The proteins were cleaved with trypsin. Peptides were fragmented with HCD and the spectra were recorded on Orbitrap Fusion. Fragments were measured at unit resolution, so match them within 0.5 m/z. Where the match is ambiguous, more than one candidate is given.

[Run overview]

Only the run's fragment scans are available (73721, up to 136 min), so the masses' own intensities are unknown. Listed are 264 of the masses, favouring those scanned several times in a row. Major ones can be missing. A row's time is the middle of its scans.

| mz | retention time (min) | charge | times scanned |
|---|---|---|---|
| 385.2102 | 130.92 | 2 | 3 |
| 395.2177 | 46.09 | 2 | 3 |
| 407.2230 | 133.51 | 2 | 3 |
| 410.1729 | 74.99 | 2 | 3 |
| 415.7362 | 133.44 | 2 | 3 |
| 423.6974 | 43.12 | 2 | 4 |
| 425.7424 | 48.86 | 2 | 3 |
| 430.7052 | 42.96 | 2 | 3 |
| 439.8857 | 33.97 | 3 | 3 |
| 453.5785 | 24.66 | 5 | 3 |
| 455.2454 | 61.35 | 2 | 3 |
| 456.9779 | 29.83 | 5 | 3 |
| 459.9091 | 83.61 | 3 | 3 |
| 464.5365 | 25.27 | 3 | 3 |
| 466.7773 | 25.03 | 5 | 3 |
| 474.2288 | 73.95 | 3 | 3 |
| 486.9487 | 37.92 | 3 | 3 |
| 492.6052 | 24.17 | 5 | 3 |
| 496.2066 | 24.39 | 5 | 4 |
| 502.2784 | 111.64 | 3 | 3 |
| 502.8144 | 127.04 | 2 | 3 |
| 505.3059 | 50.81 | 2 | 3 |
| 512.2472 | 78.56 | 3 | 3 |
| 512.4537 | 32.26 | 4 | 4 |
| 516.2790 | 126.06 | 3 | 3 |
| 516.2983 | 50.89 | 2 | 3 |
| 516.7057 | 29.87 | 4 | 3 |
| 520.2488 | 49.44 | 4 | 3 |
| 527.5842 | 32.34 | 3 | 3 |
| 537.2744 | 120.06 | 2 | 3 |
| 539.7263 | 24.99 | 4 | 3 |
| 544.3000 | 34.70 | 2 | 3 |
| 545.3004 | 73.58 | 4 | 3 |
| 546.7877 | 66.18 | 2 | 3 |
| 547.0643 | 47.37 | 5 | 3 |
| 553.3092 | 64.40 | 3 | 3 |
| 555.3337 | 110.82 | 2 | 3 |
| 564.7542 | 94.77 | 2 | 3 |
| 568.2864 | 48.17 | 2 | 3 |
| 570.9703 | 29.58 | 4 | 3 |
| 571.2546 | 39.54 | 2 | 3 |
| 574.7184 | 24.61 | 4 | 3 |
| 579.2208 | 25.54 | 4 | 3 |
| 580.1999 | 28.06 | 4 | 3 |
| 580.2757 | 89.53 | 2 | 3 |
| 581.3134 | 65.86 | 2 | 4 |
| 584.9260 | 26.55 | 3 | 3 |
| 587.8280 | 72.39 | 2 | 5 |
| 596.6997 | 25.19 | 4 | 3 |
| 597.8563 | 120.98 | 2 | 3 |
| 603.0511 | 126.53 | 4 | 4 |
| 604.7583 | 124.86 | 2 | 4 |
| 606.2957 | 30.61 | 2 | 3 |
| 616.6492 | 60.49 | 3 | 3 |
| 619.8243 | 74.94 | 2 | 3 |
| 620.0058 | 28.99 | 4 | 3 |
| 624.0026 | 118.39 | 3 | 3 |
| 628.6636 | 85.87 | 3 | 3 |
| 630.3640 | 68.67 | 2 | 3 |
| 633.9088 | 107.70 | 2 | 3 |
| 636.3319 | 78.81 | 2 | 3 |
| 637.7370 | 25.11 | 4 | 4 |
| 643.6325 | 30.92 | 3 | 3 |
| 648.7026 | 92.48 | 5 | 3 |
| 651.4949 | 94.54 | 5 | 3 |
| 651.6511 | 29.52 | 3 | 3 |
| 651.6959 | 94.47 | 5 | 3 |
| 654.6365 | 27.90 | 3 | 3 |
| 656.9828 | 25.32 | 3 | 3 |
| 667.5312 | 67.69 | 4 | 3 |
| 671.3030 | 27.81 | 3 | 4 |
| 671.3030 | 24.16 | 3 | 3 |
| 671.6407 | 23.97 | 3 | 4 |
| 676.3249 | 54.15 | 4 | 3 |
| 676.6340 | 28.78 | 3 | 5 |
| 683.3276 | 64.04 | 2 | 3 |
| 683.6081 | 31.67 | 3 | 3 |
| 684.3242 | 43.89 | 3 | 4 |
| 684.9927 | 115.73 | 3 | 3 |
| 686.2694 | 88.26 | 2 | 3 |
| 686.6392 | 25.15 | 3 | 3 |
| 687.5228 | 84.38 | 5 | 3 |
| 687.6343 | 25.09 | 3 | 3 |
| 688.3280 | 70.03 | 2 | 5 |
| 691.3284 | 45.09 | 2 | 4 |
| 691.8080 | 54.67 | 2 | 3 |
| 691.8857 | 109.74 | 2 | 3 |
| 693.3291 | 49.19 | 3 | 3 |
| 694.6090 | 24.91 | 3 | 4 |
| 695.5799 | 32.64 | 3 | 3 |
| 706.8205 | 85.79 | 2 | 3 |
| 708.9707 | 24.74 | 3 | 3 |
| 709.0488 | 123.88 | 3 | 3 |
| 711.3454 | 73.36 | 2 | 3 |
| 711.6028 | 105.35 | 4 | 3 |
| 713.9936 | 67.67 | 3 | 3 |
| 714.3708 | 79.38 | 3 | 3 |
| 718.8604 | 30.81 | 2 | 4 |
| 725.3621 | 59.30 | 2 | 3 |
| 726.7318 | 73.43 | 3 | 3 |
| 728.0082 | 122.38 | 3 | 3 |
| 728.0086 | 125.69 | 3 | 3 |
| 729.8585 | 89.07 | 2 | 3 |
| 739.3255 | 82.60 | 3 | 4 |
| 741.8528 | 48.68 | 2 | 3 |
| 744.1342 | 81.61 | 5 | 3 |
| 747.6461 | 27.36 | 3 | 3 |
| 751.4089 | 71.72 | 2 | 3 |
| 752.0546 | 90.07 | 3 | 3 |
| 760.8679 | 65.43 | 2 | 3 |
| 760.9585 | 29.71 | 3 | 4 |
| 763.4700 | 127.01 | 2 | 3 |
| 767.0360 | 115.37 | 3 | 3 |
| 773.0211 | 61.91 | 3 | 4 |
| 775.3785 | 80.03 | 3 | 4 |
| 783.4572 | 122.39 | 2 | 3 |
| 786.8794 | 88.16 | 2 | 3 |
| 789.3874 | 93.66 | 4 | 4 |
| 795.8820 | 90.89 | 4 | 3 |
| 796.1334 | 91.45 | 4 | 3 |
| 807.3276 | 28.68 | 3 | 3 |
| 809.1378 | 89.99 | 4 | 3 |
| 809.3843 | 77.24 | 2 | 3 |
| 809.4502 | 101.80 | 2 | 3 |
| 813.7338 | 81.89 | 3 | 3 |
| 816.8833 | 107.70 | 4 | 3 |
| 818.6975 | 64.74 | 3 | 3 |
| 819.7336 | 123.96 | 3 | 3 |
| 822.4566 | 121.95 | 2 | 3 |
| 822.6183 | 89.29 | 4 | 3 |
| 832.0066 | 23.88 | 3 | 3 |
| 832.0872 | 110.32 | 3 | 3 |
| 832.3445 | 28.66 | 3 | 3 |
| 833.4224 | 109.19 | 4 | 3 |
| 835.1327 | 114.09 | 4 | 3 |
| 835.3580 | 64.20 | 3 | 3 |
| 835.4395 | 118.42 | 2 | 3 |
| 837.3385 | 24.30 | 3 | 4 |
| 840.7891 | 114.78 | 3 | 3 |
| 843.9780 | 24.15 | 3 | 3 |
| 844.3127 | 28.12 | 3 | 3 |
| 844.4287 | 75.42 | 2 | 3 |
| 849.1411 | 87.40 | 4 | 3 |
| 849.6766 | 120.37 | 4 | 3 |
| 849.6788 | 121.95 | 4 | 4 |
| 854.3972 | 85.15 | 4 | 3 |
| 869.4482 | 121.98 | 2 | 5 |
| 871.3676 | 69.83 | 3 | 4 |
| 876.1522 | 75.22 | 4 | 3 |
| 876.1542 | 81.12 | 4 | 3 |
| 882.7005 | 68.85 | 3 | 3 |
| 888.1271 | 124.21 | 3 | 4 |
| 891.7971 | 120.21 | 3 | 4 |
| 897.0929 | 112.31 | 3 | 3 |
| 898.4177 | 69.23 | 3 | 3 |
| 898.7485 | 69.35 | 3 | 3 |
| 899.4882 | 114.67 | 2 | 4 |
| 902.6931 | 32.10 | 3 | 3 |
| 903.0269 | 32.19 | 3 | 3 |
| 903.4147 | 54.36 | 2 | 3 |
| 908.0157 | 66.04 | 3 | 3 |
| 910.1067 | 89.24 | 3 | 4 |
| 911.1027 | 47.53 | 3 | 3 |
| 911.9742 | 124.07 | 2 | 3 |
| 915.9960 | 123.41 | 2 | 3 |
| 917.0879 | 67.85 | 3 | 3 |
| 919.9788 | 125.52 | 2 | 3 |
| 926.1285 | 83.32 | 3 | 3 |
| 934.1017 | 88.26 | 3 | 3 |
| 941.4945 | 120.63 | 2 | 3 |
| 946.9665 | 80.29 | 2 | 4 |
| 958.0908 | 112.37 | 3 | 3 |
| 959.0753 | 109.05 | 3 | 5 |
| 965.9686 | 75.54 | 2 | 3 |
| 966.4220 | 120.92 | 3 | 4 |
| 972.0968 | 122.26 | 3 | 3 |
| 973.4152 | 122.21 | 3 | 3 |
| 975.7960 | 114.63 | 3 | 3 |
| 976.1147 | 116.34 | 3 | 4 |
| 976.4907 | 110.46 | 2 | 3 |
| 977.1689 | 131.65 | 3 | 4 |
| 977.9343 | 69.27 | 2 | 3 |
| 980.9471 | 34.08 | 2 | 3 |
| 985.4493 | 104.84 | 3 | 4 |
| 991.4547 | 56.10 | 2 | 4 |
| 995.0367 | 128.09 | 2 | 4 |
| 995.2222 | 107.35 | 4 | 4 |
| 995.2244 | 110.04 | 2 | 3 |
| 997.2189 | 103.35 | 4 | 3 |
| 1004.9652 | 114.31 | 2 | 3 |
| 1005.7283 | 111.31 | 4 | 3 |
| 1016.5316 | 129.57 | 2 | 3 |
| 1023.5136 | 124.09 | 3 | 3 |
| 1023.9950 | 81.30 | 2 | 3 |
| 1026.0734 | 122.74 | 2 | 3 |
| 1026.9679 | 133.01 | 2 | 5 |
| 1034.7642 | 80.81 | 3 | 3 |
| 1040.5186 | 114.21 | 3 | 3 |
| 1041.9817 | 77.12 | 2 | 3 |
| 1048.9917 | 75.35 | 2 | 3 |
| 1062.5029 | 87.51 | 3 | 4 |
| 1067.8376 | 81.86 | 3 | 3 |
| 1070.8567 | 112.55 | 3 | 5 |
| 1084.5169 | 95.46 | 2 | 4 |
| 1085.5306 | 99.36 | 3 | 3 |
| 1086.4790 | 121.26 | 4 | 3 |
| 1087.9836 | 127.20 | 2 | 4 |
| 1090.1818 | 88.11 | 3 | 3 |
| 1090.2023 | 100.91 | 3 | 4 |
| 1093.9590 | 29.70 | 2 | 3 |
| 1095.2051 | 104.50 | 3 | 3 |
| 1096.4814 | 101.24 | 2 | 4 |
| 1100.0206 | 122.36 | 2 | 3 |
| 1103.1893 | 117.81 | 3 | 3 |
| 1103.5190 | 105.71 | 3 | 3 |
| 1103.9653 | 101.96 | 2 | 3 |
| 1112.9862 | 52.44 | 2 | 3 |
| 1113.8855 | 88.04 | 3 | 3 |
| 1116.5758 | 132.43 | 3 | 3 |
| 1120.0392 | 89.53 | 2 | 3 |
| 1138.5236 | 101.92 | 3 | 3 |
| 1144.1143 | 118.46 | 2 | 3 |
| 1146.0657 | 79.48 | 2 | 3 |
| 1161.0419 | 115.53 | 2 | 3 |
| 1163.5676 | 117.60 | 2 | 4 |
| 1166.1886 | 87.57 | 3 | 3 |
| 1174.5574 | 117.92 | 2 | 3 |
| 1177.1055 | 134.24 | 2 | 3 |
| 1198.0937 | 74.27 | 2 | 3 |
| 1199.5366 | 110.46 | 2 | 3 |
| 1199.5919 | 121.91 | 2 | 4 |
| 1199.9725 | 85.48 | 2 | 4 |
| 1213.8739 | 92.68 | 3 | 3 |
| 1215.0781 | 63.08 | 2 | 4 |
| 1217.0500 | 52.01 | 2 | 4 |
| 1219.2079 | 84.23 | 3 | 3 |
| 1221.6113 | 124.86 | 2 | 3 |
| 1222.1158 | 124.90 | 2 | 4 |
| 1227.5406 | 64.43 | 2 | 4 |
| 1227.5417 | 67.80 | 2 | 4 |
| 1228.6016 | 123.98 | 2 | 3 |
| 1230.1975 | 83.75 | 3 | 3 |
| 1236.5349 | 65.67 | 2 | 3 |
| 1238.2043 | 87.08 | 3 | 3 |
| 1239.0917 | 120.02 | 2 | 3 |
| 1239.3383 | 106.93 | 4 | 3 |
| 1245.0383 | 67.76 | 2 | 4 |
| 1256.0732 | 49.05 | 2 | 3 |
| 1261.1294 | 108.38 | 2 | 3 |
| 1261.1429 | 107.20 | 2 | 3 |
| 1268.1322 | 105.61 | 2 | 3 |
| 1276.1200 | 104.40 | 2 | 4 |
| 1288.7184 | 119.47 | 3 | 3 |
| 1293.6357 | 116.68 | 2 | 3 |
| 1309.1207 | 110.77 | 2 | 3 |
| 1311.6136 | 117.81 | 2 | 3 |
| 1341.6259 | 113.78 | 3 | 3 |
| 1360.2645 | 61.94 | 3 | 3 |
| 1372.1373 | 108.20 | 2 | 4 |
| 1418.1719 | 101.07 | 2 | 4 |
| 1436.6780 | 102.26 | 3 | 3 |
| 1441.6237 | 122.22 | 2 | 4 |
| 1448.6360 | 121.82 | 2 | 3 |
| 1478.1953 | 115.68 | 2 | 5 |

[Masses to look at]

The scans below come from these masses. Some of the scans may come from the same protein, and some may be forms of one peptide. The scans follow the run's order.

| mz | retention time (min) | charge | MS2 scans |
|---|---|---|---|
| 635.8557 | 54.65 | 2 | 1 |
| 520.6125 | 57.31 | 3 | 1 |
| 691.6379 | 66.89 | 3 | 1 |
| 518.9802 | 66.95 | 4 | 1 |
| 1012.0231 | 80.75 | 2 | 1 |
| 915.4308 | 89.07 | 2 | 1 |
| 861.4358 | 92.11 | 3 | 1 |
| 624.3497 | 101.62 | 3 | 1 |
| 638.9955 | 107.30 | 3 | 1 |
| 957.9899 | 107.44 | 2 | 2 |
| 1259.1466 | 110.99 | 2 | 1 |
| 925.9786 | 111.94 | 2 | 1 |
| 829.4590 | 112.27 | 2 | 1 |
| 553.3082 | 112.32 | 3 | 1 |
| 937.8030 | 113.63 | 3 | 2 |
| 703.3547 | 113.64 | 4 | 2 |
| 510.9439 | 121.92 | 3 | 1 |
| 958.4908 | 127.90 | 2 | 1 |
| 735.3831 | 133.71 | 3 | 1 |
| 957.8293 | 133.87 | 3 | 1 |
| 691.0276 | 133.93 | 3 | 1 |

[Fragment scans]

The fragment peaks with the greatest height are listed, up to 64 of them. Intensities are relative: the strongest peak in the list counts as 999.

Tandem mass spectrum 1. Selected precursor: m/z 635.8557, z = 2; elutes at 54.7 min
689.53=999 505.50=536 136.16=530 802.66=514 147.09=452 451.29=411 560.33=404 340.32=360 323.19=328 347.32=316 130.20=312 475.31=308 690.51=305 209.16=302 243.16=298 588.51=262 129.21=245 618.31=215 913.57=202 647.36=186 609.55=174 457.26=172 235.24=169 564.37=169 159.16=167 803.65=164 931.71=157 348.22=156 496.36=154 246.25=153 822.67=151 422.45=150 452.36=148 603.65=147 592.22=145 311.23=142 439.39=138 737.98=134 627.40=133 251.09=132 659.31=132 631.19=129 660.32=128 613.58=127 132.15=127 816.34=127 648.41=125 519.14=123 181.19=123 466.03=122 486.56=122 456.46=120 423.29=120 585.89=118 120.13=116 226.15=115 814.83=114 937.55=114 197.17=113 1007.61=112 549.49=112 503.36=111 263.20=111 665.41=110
Peptide matches:
- EPNQLTIQSIK: 99%
Interpreted peaks:
129.21	y1-H2O
147.09	y1
209.16	b2-H2O
243.16	y2-NH3
323.19	b3-H2O
347.32	y3
451.29	b4-H2O
466.03	y8++
475.31	y4
564.37	b5-H2O
588.51	y5
665.41	b6-H2O
689.53	y6
690.51	y6 iso1
802.66	y7
803.65	y7 iso1

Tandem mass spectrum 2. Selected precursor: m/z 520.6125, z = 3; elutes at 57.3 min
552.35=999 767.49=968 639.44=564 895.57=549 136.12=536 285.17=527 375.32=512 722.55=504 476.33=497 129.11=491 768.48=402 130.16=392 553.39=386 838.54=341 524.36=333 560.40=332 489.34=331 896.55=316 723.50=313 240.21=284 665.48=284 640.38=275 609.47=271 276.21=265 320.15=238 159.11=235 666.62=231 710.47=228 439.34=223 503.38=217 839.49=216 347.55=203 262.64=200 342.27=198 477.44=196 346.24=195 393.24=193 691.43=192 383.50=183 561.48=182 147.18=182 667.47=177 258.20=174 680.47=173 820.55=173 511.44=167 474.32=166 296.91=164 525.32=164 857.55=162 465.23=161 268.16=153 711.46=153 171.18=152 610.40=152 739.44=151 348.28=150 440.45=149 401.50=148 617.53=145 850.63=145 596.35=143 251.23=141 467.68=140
Peptide matches:
- FHGPIIGAGAYTVEK: 99%
Interpreted peaks:
129.11	y1-H2O
136.12	imm(Y)
147.18	y1
258.20	y2-H2O
276.21	y2
285.17	b2
342.27	b3
375.32	y3
439.34	b4
476.33	y4
477.44	y4 iso1
552.35	b5
553.39	b5 iso1
639.44	y5
640.38	y5 iso1
665.48	b6
710.47	y6
722.55	b7
767.49	y7
768.48	y7 iso1
838.54	y8
839.49	y8 iso1
850.63	b9
895.57	y9
896.55	y9 iso1

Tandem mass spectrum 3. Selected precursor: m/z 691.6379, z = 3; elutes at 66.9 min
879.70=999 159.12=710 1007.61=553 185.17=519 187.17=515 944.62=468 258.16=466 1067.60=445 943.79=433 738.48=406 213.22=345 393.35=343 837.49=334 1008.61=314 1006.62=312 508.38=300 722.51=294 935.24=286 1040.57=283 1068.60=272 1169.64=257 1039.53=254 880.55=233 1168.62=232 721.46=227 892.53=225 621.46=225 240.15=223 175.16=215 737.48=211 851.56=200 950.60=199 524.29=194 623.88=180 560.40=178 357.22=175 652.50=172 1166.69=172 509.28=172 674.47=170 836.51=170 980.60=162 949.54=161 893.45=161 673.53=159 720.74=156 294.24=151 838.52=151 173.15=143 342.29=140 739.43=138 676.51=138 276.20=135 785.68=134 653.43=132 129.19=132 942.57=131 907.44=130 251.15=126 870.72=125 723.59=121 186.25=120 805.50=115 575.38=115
Peptide matches:
- DAEGMEHHVSEETLDAFR: 99%
Interpreted peaks:
159.12	a2
175.16	y1
187.17	b2
393.35	y3
508.38	y4
524.29	y13+++
621.46	y5
652.50	y11++
676.51	b12++
722.51	y6
723.59	y6 iso1
785.68	y13++
851.56	y7
879.70	y15++
907.44	b8
943.79	y16++
980.60	y8
1006.62	b9
1067.60	y9
1068.60	y9 iso1
1166.69	y10

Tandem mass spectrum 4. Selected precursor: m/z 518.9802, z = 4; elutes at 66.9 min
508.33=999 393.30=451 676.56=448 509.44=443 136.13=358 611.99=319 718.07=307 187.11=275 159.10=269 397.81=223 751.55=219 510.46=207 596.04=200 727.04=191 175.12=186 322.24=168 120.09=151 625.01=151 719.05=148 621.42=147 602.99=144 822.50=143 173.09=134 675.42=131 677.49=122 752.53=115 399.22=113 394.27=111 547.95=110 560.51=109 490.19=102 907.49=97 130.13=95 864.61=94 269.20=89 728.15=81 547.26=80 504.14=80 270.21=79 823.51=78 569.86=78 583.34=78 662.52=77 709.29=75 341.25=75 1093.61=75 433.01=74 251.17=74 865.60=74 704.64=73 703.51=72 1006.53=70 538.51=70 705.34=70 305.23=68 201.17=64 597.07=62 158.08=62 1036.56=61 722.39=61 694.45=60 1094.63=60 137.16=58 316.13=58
The same neutral mass as scan 3, at another charge and at about the same time. Shared peaks include that scan's b8, b9, b12++, y1, y3, y4, y5 and y6.
Peptide matches:
- DAEGMEHHVSEETLDAFR: 99%
Interpreted peaks:
120.09	imm(F)
159.10	a2
175.12	y1
187.11	b2
305.23	y2-NH3
316.13	b3
322.24	y2
393.30	y3
394.27	y3 iso1
504.14	b5
508.33	y4
509.44	y4 iso1
547.26	b10++
602.99	b11-H2O++
611.99	b11++
621.42	y5
676.56	b12++
705.34	y6-NH3
718.07	b13-H2O++
722.39	y6
727.04	b13++
907.49	b8
1006.53	b9
1093.61	b10
1094.63	b10 iso1

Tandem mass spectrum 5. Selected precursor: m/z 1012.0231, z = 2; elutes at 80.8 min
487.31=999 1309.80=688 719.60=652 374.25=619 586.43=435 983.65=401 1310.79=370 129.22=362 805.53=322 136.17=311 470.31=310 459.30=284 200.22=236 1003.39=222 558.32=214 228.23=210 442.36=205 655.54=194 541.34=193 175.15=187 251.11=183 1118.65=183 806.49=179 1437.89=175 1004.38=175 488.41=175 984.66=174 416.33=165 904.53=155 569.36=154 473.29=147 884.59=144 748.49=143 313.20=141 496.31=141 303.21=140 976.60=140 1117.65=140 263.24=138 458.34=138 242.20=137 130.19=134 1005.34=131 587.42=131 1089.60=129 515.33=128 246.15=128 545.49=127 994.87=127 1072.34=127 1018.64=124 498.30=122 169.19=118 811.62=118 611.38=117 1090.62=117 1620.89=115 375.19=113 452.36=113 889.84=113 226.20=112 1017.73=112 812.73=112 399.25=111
Peptide matches:
- ACAQLVKPGGDVFFSTLNR: 90%
Interpreted peaks:
175.15	b2 or y1
228.23	b3-H2O
246.15	b3
374.25	b4
375.19	b4 iso1
459.30	a5
470.31	b5-NH3
487.31	b5
488.41	b5 iso1
558.32	a6
569.36	b6-NH3
586.43	b6
587.42	b6 iso1
655.54	y12++
719.60	y13++
811.62	b8
884.59	y7
889.84	y16++
976.60	y18++
983.65	y8
984.66	y8 iso1
1003.39	precursor-H2O++
1309.80	y12
1310.79	y12 iso1
1437.89	y13

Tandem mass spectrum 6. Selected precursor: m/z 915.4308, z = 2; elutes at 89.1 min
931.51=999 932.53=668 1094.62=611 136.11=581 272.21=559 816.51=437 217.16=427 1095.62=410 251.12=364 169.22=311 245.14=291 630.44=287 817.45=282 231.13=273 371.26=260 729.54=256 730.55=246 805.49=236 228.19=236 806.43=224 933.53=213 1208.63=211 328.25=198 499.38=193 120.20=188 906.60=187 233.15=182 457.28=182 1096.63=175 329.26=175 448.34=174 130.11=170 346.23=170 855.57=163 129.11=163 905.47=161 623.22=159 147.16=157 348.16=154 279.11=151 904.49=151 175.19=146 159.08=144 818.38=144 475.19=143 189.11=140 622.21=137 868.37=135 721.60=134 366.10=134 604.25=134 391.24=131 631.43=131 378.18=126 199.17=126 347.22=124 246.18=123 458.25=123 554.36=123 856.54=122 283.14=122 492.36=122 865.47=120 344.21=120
Peptide matches:
- LMTEFNYN[+0.9840]SVMQVPR: 95%
Interpreted peaks:
120.20	imm(F)
136.11	imm(Y)
175.19	y1
217.16	a2
245.14	b2
272.21	y2
328.25	b3-H2O
346.23	b3
371.26	y3
457.28	b4-H2O
475.19	b4
499.38	y4
604.25	b5-H2O
622.21	b5
630.44	y5
631.43	y5 iso1
729.54	y6
816.51	y7
817.45	y7 iso1
906.60	precursor-H2O++
931.51	y8
932.53	y8 iso1
1094.62	y9
1095.62	y9 iso1
1208.63	y10

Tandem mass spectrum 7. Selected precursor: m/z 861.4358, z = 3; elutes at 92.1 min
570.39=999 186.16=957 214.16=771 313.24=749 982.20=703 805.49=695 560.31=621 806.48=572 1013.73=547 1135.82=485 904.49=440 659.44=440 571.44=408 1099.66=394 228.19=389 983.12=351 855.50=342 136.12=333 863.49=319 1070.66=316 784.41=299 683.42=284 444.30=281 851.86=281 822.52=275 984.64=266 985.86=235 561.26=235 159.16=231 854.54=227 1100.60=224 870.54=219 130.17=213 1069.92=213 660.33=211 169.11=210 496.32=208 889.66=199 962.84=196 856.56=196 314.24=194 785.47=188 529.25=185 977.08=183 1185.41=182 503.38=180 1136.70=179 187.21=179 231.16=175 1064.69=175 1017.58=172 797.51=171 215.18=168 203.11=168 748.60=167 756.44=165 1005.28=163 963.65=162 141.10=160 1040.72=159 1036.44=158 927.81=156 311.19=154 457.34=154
Peptide matches:
- NVVMITAQN[+0.9840]HGFAVDEATLPANLR: 70%
- NVVMITAQ[+0.9840]NHGFAVDEATLPANLR: 5%
The peaks do not settle the modification site.
Interpreted peaks, assuming the first:
186.16	a2
214.16	b2
313.24	b3
444.30	b4
570.39	y5
571.44	y5 iso1
683.42	y6
784.41	y7
785.47	y7 iso1
854.54	y16-H2O++
855.50	y8
856.56	y8 iso1
863.49	y16++
927.81	y17++
984.64	y9
1013.73	y19++
1099.66	y10
1100.60	y10 iso1
1135.82	y21++
1185.41	y22++

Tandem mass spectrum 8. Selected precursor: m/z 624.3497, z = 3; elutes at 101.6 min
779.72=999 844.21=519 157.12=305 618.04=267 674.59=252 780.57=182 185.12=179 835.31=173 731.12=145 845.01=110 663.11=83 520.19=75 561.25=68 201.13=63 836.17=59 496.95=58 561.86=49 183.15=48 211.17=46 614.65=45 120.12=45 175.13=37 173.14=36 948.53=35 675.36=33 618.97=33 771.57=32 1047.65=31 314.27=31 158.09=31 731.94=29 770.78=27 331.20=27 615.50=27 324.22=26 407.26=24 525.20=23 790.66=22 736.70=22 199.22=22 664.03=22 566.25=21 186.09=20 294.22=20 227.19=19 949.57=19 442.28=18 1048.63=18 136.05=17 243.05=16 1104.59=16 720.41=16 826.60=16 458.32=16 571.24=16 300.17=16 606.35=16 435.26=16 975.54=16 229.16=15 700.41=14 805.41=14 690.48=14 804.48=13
Peptide matches:
- AIEPLLLEYLQAGERR: 99%
Interpreted peaks:
157.12	a2 or y1-H2O
175.13	y1
185.12	b2
331.20	y2
496.95	y8++
561.25	y9++
618.04	y10++
674.59	y11++
731.12	y12++
779.72	y13++
835.31	y14-H2O++ or y14-NH3++
844.21	y14++

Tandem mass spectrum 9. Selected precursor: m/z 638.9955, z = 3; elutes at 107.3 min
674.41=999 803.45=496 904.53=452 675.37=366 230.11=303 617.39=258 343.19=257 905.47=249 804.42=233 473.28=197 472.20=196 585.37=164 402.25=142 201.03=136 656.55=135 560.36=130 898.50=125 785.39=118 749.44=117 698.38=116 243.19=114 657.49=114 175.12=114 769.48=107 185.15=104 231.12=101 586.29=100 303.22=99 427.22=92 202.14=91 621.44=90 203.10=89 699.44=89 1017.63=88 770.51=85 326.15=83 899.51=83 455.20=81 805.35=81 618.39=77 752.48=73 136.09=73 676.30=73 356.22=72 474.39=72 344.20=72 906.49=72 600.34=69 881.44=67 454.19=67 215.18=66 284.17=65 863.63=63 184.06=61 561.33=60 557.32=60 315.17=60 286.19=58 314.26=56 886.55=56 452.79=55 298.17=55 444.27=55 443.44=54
Peptide matches:
- NDIEILAELTEGGSAVQR: 99%
Interpreted peaks:
175.12	y1
230.11	b2
286.19	y2-NH3
303.22	y2
315.17	a3
326.15	b3-NH3
343.19	b3
402.25	y3
452.79	y9++
454.19	b4-H2O
455.20	b4-NH3
472.20	b4
473.28	y4
474.39	y4 iso1
560.36	y5
561.33	y5 iso1
585.37	b5
617.39	y6
618.39	y6 iso1
621.44	b11++
674.41	y7
675.37	y7 iso1
698.38	b6
752.48	b7-NH3
769.48	b7
785.39	y8-H2O
803.45	y8
804.42	y8 iso1
881.44	b8-NH3
886.55	y9-H2O
898.50	b8
899.51	b8 iso1
904.53	y9
905.47	y9 iso1
1017.63	y10

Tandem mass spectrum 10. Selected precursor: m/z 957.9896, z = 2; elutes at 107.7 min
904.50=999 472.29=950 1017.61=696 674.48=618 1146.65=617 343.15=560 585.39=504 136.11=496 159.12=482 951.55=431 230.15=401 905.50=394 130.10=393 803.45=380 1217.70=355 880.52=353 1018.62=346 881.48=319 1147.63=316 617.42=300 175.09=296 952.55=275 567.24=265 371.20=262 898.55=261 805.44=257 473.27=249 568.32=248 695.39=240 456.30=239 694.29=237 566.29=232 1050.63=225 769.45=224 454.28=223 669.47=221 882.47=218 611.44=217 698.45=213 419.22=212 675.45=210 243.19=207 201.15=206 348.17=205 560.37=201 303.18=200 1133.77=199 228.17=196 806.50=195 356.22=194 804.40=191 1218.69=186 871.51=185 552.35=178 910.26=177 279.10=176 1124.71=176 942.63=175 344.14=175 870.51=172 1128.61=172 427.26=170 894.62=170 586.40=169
The same neutral mass as scan 9, at another charge and at about the same time. Recurring here: scan 9's y1, y2, y5, y6, y7, y8, y9 and y10.
Peptide matches:
- NDIEILAELTEGGSAVQR: 99%
Interpreted peaks:
175.09	y1
230.15	b2
303.18	y2
343.15	b3
454.28	b4-H2O
456.30	y4-NH3
472.29	b4
560.37	y5
585.39	b5
586.40	b5 iso1
617.42	y6
674.48	y7
675.45	y7 iso1
698.45	b6
769.45	b7
803.45	y8
804.40	y8 iso1
870.51	a8
880.52	b8-H2O
898.55	b8
904.50	y9
905.50	y9 iso1
1017.61	y10
1018.62	y10 iso1
1128.61	y11-H2O
1146.65	y11
1147.63	y11 iso1
1217.70	y12
1218.69	y12 iso1

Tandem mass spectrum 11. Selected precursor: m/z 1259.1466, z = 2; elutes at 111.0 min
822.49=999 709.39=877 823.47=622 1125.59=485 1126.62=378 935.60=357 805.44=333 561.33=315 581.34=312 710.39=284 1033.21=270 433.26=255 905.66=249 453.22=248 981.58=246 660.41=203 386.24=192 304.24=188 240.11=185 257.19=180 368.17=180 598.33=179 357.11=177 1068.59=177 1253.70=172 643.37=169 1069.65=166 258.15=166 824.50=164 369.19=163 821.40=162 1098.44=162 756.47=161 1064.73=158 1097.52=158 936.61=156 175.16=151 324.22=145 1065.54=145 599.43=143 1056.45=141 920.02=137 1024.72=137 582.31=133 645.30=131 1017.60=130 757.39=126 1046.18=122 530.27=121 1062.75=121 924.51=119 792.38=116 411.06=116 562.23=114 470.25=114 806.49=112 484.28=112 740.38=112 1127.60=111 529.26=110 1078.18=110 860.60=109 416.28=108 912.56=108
Peptide matches:
- [-17.0265]-QLVEQQILESIQGSGTYVKEER: 99%
Interpreted peaks:
175.16	y1
304.24	y2
324.22	b3
433.26	y3
453.22	b4
561.33	y4
562.23	y4 iso1
581.34	b5
582.31	b5 iso1
643.37	y5-NH3
660.41	y5
709.39	b6
710.39	b6 iso1
805.44	b7-NH3
822.49	b7
924.51	y7
935.60	b8
936.61	b8 iso1
981.58	y8
1033.21	y18++
1064.73	b9
1068.59	y9
1125.59	y10
1126.62	y10 iso1
1253.70	y11

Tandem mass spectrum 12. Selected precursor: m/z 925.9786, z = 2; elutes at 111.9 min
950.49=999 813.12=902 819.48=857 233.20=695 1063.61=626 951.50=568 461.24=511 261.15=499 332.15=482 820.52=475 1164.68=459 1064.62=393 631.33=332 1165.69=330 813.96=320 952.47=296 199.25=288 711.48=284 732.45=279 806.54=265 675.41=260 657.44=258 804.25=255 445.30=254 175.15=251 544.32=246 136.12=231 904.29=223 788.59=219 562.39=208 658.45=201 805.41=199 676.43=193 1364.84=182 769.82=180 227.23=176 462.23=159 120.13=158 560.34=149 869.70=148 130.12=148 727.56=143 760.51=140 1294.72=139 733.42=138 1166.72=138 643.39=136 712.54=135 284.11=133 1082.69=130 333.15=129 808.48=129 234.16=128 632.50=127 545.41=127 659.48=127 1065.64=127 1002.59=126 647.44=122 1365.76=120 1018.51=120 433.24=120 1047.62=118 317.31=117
Peptide matches:
- LLPYAETLMSTWQAAR: 99%
Interpreted peaks:
136.12	imm(Y)
175.15	y1
199.25	a2
227.23	b2
317.31	y3
445.30	y4
631.33	y5
632.50	y5 iso1
647.44	y11++
732.45	y6
733.42	y6 iso1
760.51	a7
788.59	b7
813.12	y14++
819.48	y7
820.52	y7 iso1
869.70	y15++
950.49	y8
951.50	y8 iso1
1063.61	y9
1064.62	y9 iso1
1164.68	y10
1165.69	y10 iso1
1364.84	y12
1365.76	y12 iso1

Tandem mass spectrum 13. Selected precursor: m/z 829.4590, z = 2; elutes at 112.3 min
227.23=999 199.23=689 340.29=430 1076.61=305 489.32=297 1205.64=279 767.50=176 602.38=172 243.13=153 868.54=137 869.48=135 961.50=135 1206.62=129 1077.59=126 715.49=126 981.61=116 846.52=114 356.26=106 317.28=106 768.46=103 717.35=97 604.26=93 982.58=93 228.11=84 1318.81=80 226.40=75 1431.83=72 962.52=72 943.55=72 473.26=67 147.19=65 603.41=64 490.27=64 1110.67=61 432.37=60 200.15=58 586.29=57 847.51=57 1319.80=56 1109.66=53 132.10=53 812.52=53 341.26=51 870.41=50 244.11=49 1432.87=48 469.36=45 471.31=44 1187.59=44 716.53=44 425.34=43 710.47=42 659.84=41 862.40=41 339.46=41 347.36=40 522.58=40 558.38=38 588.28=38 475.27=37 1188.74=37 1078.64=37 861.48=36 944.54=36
Peptide matches:
- ILLIEDDMLIGDGIK: 99%
Interpreted peaks:
147.19	y1
199.23	a2
227.23	b2
243.13	y2-NH3
317.28	y3
340.29	b3
425.34	a4
432.37	y4
471.31	y5-H2O
489.32	y5
490.27	y5 iso1
602.38	y6
659.84	y12++
715.49	y7
812.52	b7
846.52	y8
847.51	y8 iso1
961.50	y9
962.52	y9 iso1
1076.61	y10
1077.59	y10 iso1
1187.59	y11-H2O
1188.74	y11-H2O iso1
1205.64	y11
1206.62	y11 iso1
1318.81	y12
1319.80	y12 iso1
1431.83	y13
1432.87	y13 iso1

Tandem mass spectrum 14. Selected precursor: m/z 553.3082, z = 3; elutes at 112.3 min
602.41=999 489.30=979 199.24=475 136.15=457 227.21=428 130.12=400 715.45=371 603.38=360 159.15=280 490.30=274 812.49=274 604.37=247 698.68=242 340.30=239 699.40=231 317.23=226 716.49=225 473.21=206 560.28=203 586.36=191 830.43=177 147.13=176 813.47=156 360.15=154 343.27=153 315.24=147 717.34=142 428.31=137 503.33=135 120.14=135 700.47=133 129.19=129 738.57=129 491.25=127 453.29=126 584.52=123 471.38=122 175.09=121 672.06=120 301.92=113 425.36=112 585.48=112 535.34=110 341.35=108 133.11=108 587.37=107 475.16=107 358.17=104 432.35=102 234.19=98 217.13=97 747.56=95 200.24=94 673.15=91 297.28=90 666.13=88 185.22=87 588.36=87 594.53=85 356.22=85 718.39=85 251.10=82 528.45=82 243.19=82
The same neutral mass as scan 13, at another charge and at about the same time. The peaks in common include scan 13's b3, b7, y1, y3, y4, y5, y6 and y7.
Peptide matches:
- ILLIEDDMLIGDGIK: 99%
Interpreted peaks:
130.12	y1-NH3
147.13	y1
199.24	a2
227.21	b2
243.19	y2-NH3
317.23	y3
340.30	b3
358.17	y7++
425.36	a4
432.35	y4
453.29	b4
489.30	y5
490.30	y5 iso1
602.41	y6
715.45	y7
812.49	b7
813.47	b7 iso1

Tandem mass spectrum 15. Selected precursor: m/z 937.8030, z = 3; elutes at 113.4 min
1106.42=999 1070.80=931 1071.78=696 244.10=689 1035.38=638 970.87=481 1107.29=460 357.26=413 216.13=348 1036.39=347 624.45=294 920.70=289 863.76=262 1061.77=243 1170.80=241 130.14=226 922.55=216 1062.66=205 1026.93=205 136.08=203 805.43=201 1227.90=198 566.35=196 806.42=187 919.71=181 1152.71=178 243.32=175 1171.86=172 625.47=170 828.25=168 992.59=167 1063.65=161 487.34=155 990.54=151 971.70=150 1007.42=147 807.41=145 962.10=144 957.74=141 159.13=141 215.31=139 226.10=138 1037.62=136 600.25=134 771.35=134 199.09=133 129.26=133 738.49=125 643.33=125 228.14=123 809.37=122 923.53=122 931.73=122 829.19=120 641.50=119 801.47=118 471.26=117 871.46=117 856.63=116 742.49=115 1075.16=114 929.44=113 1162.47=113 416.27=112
Peptide matches:
- NELNEAAETLAN[+0.9840]FLKDDANIHAIQR: 65%
- NELNEAAETLANFLKDDAN[+0.9840]IHAIQR: 5%
The peaks do not settle the modification site.
Interpreted peaks, assuming the first:
216.13	a2
226.10	b2-H2O
244.10	b2
357.26	b3
416.27	y3
471.26	b4
487.34	y4
600.25	b5
624.45	y5
643.33	a6
742.49	b7
771.35	y13++
871.46	b8
920.70	y16++
922.55	y8
923.53	y8 iso1
970.87	y17++
1035.38	y18++
1070.80	y19++
1106.42	y20++
1152.71	y10

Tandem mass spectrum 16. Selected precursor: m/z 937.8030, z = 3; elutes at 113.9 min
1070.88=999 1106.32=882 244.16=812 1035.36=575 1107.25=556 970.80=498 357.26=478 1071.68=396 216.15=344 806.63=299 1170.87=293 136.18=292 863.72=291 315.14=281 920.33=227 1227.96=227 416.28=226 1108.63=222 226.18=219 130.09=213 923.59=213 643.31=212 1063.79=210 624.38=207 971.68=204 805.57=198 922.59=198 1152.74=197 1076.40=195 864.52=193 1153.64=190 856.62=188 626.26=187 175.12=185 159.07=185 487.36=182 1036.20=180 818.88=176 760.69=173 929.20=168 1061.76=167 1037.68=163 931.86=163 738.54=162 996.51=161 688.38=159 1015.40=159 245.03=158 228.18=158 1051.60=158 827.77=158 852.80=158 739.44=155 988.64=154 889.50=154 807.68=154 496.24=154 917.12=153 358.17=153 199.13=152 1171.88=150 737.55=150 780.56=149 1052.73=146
Peptide matches:
- NELNEAAETLAN[+0.9840]FLKDDANIHAIQR: 30%
- NELNEAAETLANFLKDDAN[+0.9840]IHAIQR: 25%
- NELN[+0.9840]EAAETLANFLKDDANIHAIQR: 15%
- NELNEAAETLANFLKDDANIHAIQR picked at isotope +1: 10%
Interpreted peaks, assuming the first:
175.12	y1
216.15	a2
226.18	b2-H2O
244.16	b2
357.26	b3
358.17	b3 iso1
416.28	y3
487.36	y4
624.38	y5
737.55	y6
922.59	y8
931.86	precursor-H2O+++
970.80	y17++
1035.36	y18++
1037.68	y9
1070.88	y19++
1106.32	y20++
1152.74	y10

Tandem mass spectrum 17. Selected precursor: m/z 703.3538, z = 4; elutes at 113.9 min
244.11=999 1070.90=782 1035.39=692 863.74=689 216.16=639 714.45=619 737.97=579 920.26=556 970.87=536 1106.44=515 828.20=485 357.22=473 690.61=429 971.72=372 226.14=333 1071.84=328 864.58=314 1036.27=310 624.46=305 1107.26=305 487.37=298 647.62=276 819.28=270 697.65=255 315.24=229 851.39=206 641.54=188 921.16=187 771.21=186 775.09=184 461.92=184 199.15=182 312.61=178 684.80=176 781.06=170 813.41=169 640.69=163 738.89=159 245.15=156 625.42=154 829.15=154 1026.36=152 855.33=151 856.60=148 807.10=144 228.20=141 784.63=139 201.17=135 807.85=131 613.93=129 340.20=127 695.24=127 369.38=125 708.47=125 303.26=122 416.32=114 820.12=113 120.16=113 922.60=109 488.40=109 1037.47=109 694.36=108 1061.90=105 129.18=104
Peptide matches:
- NELNEAAETLANFLKDDANIHAIQR: 99%
Interpreted peaks:
120.16	imm(F)
216.16	a2
226.14	b2-H2O
244.11	b2
303.26	y2
340.20	b3-NH3
357.22	b3
369.38	y6++
416.32	y3
461.92	y8++
487.37	y4
488.40	y4 iso1
613.93	y16+++
624.46	y5
625.42	y5 iso1
647.62	y17+++
690.61	y18+++
697.65	y12++
737.97	y20+++
771.21	y13++
781.06	y21+++
828.20	y14++
851.39	y7
856.60	y23+++
863.74	y15++
920.26	y16++
922.60	y8
970.87	y17++
1035.39	y18++
1070.90	y19++
1106.44	y20++

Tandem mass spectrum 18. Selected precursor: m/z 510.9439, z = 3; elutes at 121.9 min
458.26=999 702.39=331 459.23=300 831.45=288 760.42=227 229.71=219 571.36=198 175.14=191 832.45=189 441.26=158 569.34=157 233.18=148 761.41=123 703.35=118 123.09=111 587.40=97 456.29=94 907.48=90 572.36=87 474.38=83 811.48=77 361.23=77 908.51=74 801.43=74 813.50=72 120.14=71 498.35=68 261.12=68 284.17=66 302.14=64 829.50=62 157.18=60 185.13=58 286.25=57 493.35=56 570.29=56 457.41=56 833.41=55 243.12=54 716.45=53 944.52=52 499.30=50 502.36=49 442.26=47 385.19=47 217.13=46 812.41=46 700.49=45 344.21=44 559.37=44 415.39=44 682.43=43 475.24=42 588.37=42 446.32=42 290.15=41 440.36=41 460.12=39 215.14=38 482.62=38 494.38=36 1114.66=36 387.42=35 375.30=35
Peptide matches:
- LATMGLIEMIPWR: 99%
Interpreted peaks:
175.14	y1
185.13	b2
229.71	y3++
286.25	b3
344.21	y2-NH3
361.23	y2
415.39	b8++
440.36	y3-H2O
441.26	y3-NH3
442.26	y3-NH3 iso1
456.29	b5-H2O
458.26	y3
459.23	y3 iso1
474.38	b5
569.34	b6-H2O
570.29	b6-H2O iso1
571.36	y4
572.36	y4 iso1
587.40	b6
588.37	b6 iso1
682.43	b7-H2O
702.39	y5
703.35	y5 iso1
811.48	b8-H2O
812.41	b8-H2O iso1
829.50	b8
831.45	y6
832.45	y6 iso1
944.52	y7
1114.66	y9

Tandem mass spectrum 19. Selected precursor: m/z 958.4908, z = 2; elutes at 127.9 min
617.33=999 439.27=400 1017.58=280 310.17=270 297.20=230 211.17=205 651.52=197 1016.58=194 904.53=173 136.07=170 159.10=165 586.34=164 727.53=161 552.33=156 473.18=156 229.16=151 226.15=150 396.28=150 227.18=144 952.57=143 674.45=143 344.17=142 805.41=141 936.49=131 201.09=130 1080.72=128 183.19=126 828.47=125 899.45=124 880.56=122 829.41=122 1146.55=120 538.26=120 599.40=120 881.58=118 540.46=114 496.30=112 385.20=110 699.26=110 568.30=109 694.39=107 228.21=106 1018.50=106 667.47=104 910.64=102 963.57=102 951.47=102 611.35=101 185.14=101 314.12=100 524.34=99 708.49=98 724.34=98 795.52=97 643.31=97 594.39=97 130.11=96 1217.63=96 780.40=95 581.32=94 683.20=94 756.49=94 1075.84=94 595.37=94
Against scan 9, this peptide measures about 1.00 Da heavier. Shared peaks include that scan's y6, y7, y9 and y10.
Peptide matches:
- N[+0.9840]DIEILAELTEGGSAVQR: 90%
Interpreted peaks:
344.17	b3
473.18	b4
568.30	b5-H2O
586.34	b5
599.40	y6-H2O
617.33	y6
674.45	y7
699.26	b6
899.45	b8
904.53	y9
1017.58	y10
1018.50	y10 iso1
1146.55	y11
1217.63	y12

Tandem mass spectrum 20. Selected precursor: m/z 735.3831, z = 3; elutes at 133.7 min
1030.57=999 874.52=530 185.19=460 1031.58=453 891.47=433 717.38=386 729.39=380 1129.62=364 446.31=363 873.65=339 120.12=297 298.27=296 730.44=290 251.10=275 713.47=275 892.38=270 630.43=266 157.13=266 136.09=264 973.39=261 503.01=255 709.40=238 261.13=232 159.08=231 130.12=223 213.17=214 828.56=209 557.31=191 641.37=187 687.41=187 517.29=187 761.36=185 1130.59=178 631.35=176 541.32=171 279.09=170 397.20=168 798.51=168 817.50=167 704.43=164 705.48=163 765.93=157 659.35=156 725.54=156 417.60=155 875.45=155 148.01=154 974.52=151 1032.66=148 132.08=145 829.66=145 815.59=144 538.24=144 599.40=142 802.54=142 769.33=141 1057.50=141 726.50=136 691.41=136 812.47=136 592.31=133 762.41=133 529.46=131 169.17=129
Peptide matches:
- QQSFTIEGLAVGVIRN[+0.9840]GDWL: 90%
Interpreted peaks:
120.12	imm(F)
132.08	y1
159.08	imm(W)
446.31	b8++
529.46	b10-H2O++
538.24	b10++
592.31	b5
687.41	b6-H2O
713.47	b14-H2O++
729.39	precursor-H2O+++
761.36	y6
874.52	y7
875.45	y7 iso1
891.47	b8
892.38	b8 iso1
1030.57	y9
1031.58	y9 iso1
1129.62	y10
1130.59	y10 iso1

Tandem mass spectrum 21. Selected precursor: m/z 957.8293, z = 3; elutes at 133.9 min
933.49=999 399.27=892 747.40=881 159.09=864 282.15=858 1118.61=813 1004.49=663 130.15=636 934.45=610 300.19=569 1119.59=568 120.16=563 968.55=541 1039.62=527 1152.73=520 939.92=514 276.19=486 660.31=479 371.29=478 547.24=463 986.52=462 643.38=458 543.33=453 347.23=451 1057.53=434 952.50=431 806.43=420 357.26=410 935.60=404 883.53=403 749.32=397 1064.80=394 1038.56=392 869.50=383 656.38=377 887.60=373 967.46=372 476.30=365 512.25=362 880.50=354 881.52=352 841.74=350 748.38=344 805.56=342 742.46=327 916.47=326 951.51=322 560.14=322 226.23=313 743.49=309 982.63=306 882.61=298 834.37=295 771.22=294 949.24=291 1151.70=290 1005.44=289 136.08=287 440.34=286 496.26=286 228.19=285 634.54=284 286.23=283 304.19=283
Peptide matches:
- LSVVIGSSPQMWLNLQNAWSLAEAEK: 99%
Interpreted peaks:
159.09	imm(W)
276.19	y2
282.15	b3-H2O
300.19	b3
347.23	y3
399.27	b4
476.30	y4
547.24	y5
656.38	b7
660.31	y6
747.40	y7
748.38	y7 iso1
933.49	y8
968.55	b10
1004.49	y9
1005.44	y9 iso1
1118.61	y10
1119.59	y10 iso1

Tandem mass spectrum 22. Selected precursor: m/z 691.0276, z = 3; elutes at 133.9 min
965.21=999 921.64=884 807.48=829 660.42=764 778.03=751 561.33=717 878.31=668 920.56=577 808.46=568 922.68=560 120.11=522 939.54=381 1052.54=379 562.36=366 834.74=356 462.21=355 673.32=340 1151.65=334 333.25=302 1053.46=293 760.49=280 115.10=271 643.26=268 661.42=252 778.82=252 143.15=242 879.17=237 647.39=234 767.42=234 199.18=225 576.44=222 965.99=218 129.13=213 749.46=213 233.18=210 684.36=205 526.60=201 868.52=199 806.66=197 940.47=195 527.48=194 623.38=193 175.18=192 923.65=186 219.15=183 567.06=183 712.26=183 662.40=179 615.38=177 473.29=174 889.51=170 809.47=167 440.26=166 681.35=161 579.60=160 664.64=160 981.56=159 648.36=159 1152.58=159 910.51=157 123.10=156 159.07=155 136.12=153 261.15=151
Peptide matches:
- AASSSIGDVELVIFVVEGTR + a sodium ion in place of a proton (+21.982 Da) (site open): 90%
Interpreted peaks:
115.10	a2
120.11	imm(F)
143.15	b2
175.18	y1
333.25	y3
462.21	y4
561.33	y5
567.06	y10++
576.44	b12++
660.42	y6
661.42	y6 iso1
681.35	y12++
749.46	y13++
778.03	y14++
807.48	y7
834.74	y15++
878.31	y16++
889.51	b18-H2O++
920.56	y8
921.64	y17++
939.54	b10
940.47	b10 iso1
965.21	y18++
1052.54	b11
1053.46	b11 iso1
1151.65	b12
1152.58	b12 iso1

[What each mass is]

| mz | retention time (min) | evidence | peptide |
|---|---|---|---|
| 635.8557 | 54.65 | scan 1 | EPNQLTIQSIK |
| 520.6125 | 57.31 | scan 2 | FHGPIIGAGAYTVEK |
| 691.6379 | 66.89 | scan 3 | DAEGMEHHVSEETLDAFR |
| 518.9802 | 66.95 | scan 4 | DAEGMEHHVSEETLDAFR |
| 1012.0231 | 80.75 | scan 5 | ACAQLVKPGGDVFFSTLNR |
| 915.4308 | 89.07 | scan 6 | LMTEFNYN[+0.9840]SVMQVPR |
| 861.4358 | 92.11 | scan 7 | NVVMITAQN[+0.9840]HGFAVDEATLPANLR (uncertain) |
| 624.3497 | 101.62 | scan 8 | AIEPLLLEYLQAGERR |
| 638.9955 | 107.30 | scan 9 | NDIEILAELTEGGSAVQR |
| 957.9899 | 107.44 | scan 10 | NDIEILAELTEGGSAVQR |
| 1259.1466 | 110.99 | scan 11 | [-17.0265]-QLVEQQILESIQGSGTYVKEER |
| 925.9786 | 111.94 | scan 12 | LLPYAETLMSTWQAAR |
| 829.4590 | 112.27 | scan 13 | ILLIEDDMLIGDGIK |
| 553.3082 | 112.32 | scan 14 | ILLIEDDMLIGDGIK |
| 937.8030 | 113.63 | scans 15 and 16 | NELNEAAETLAN[+0.9840]FLKDDANIHAIQR (uncertain) |
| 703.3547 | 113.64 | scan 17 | NELNEAAETLANFLKDDANIHAIQR |
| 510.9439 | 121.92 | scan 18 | LATMGLIEMIPWR |
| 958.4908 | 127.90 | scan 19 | N[+0.9840]DIEILAELTEGGSAVQR |
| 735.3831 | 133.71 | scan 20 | QQSFTIEGLAVGVIRN[+0.9840]GDWL |
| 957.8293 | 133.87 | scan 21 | LSVVIGSSPQMWLNLQNAWSLAEAEK |
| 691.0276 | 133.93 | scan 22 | AASSSIGDVELVIFVVEGTR, carrying a sodium ion in place of a proton (+21.982 Da) at an undetermined site |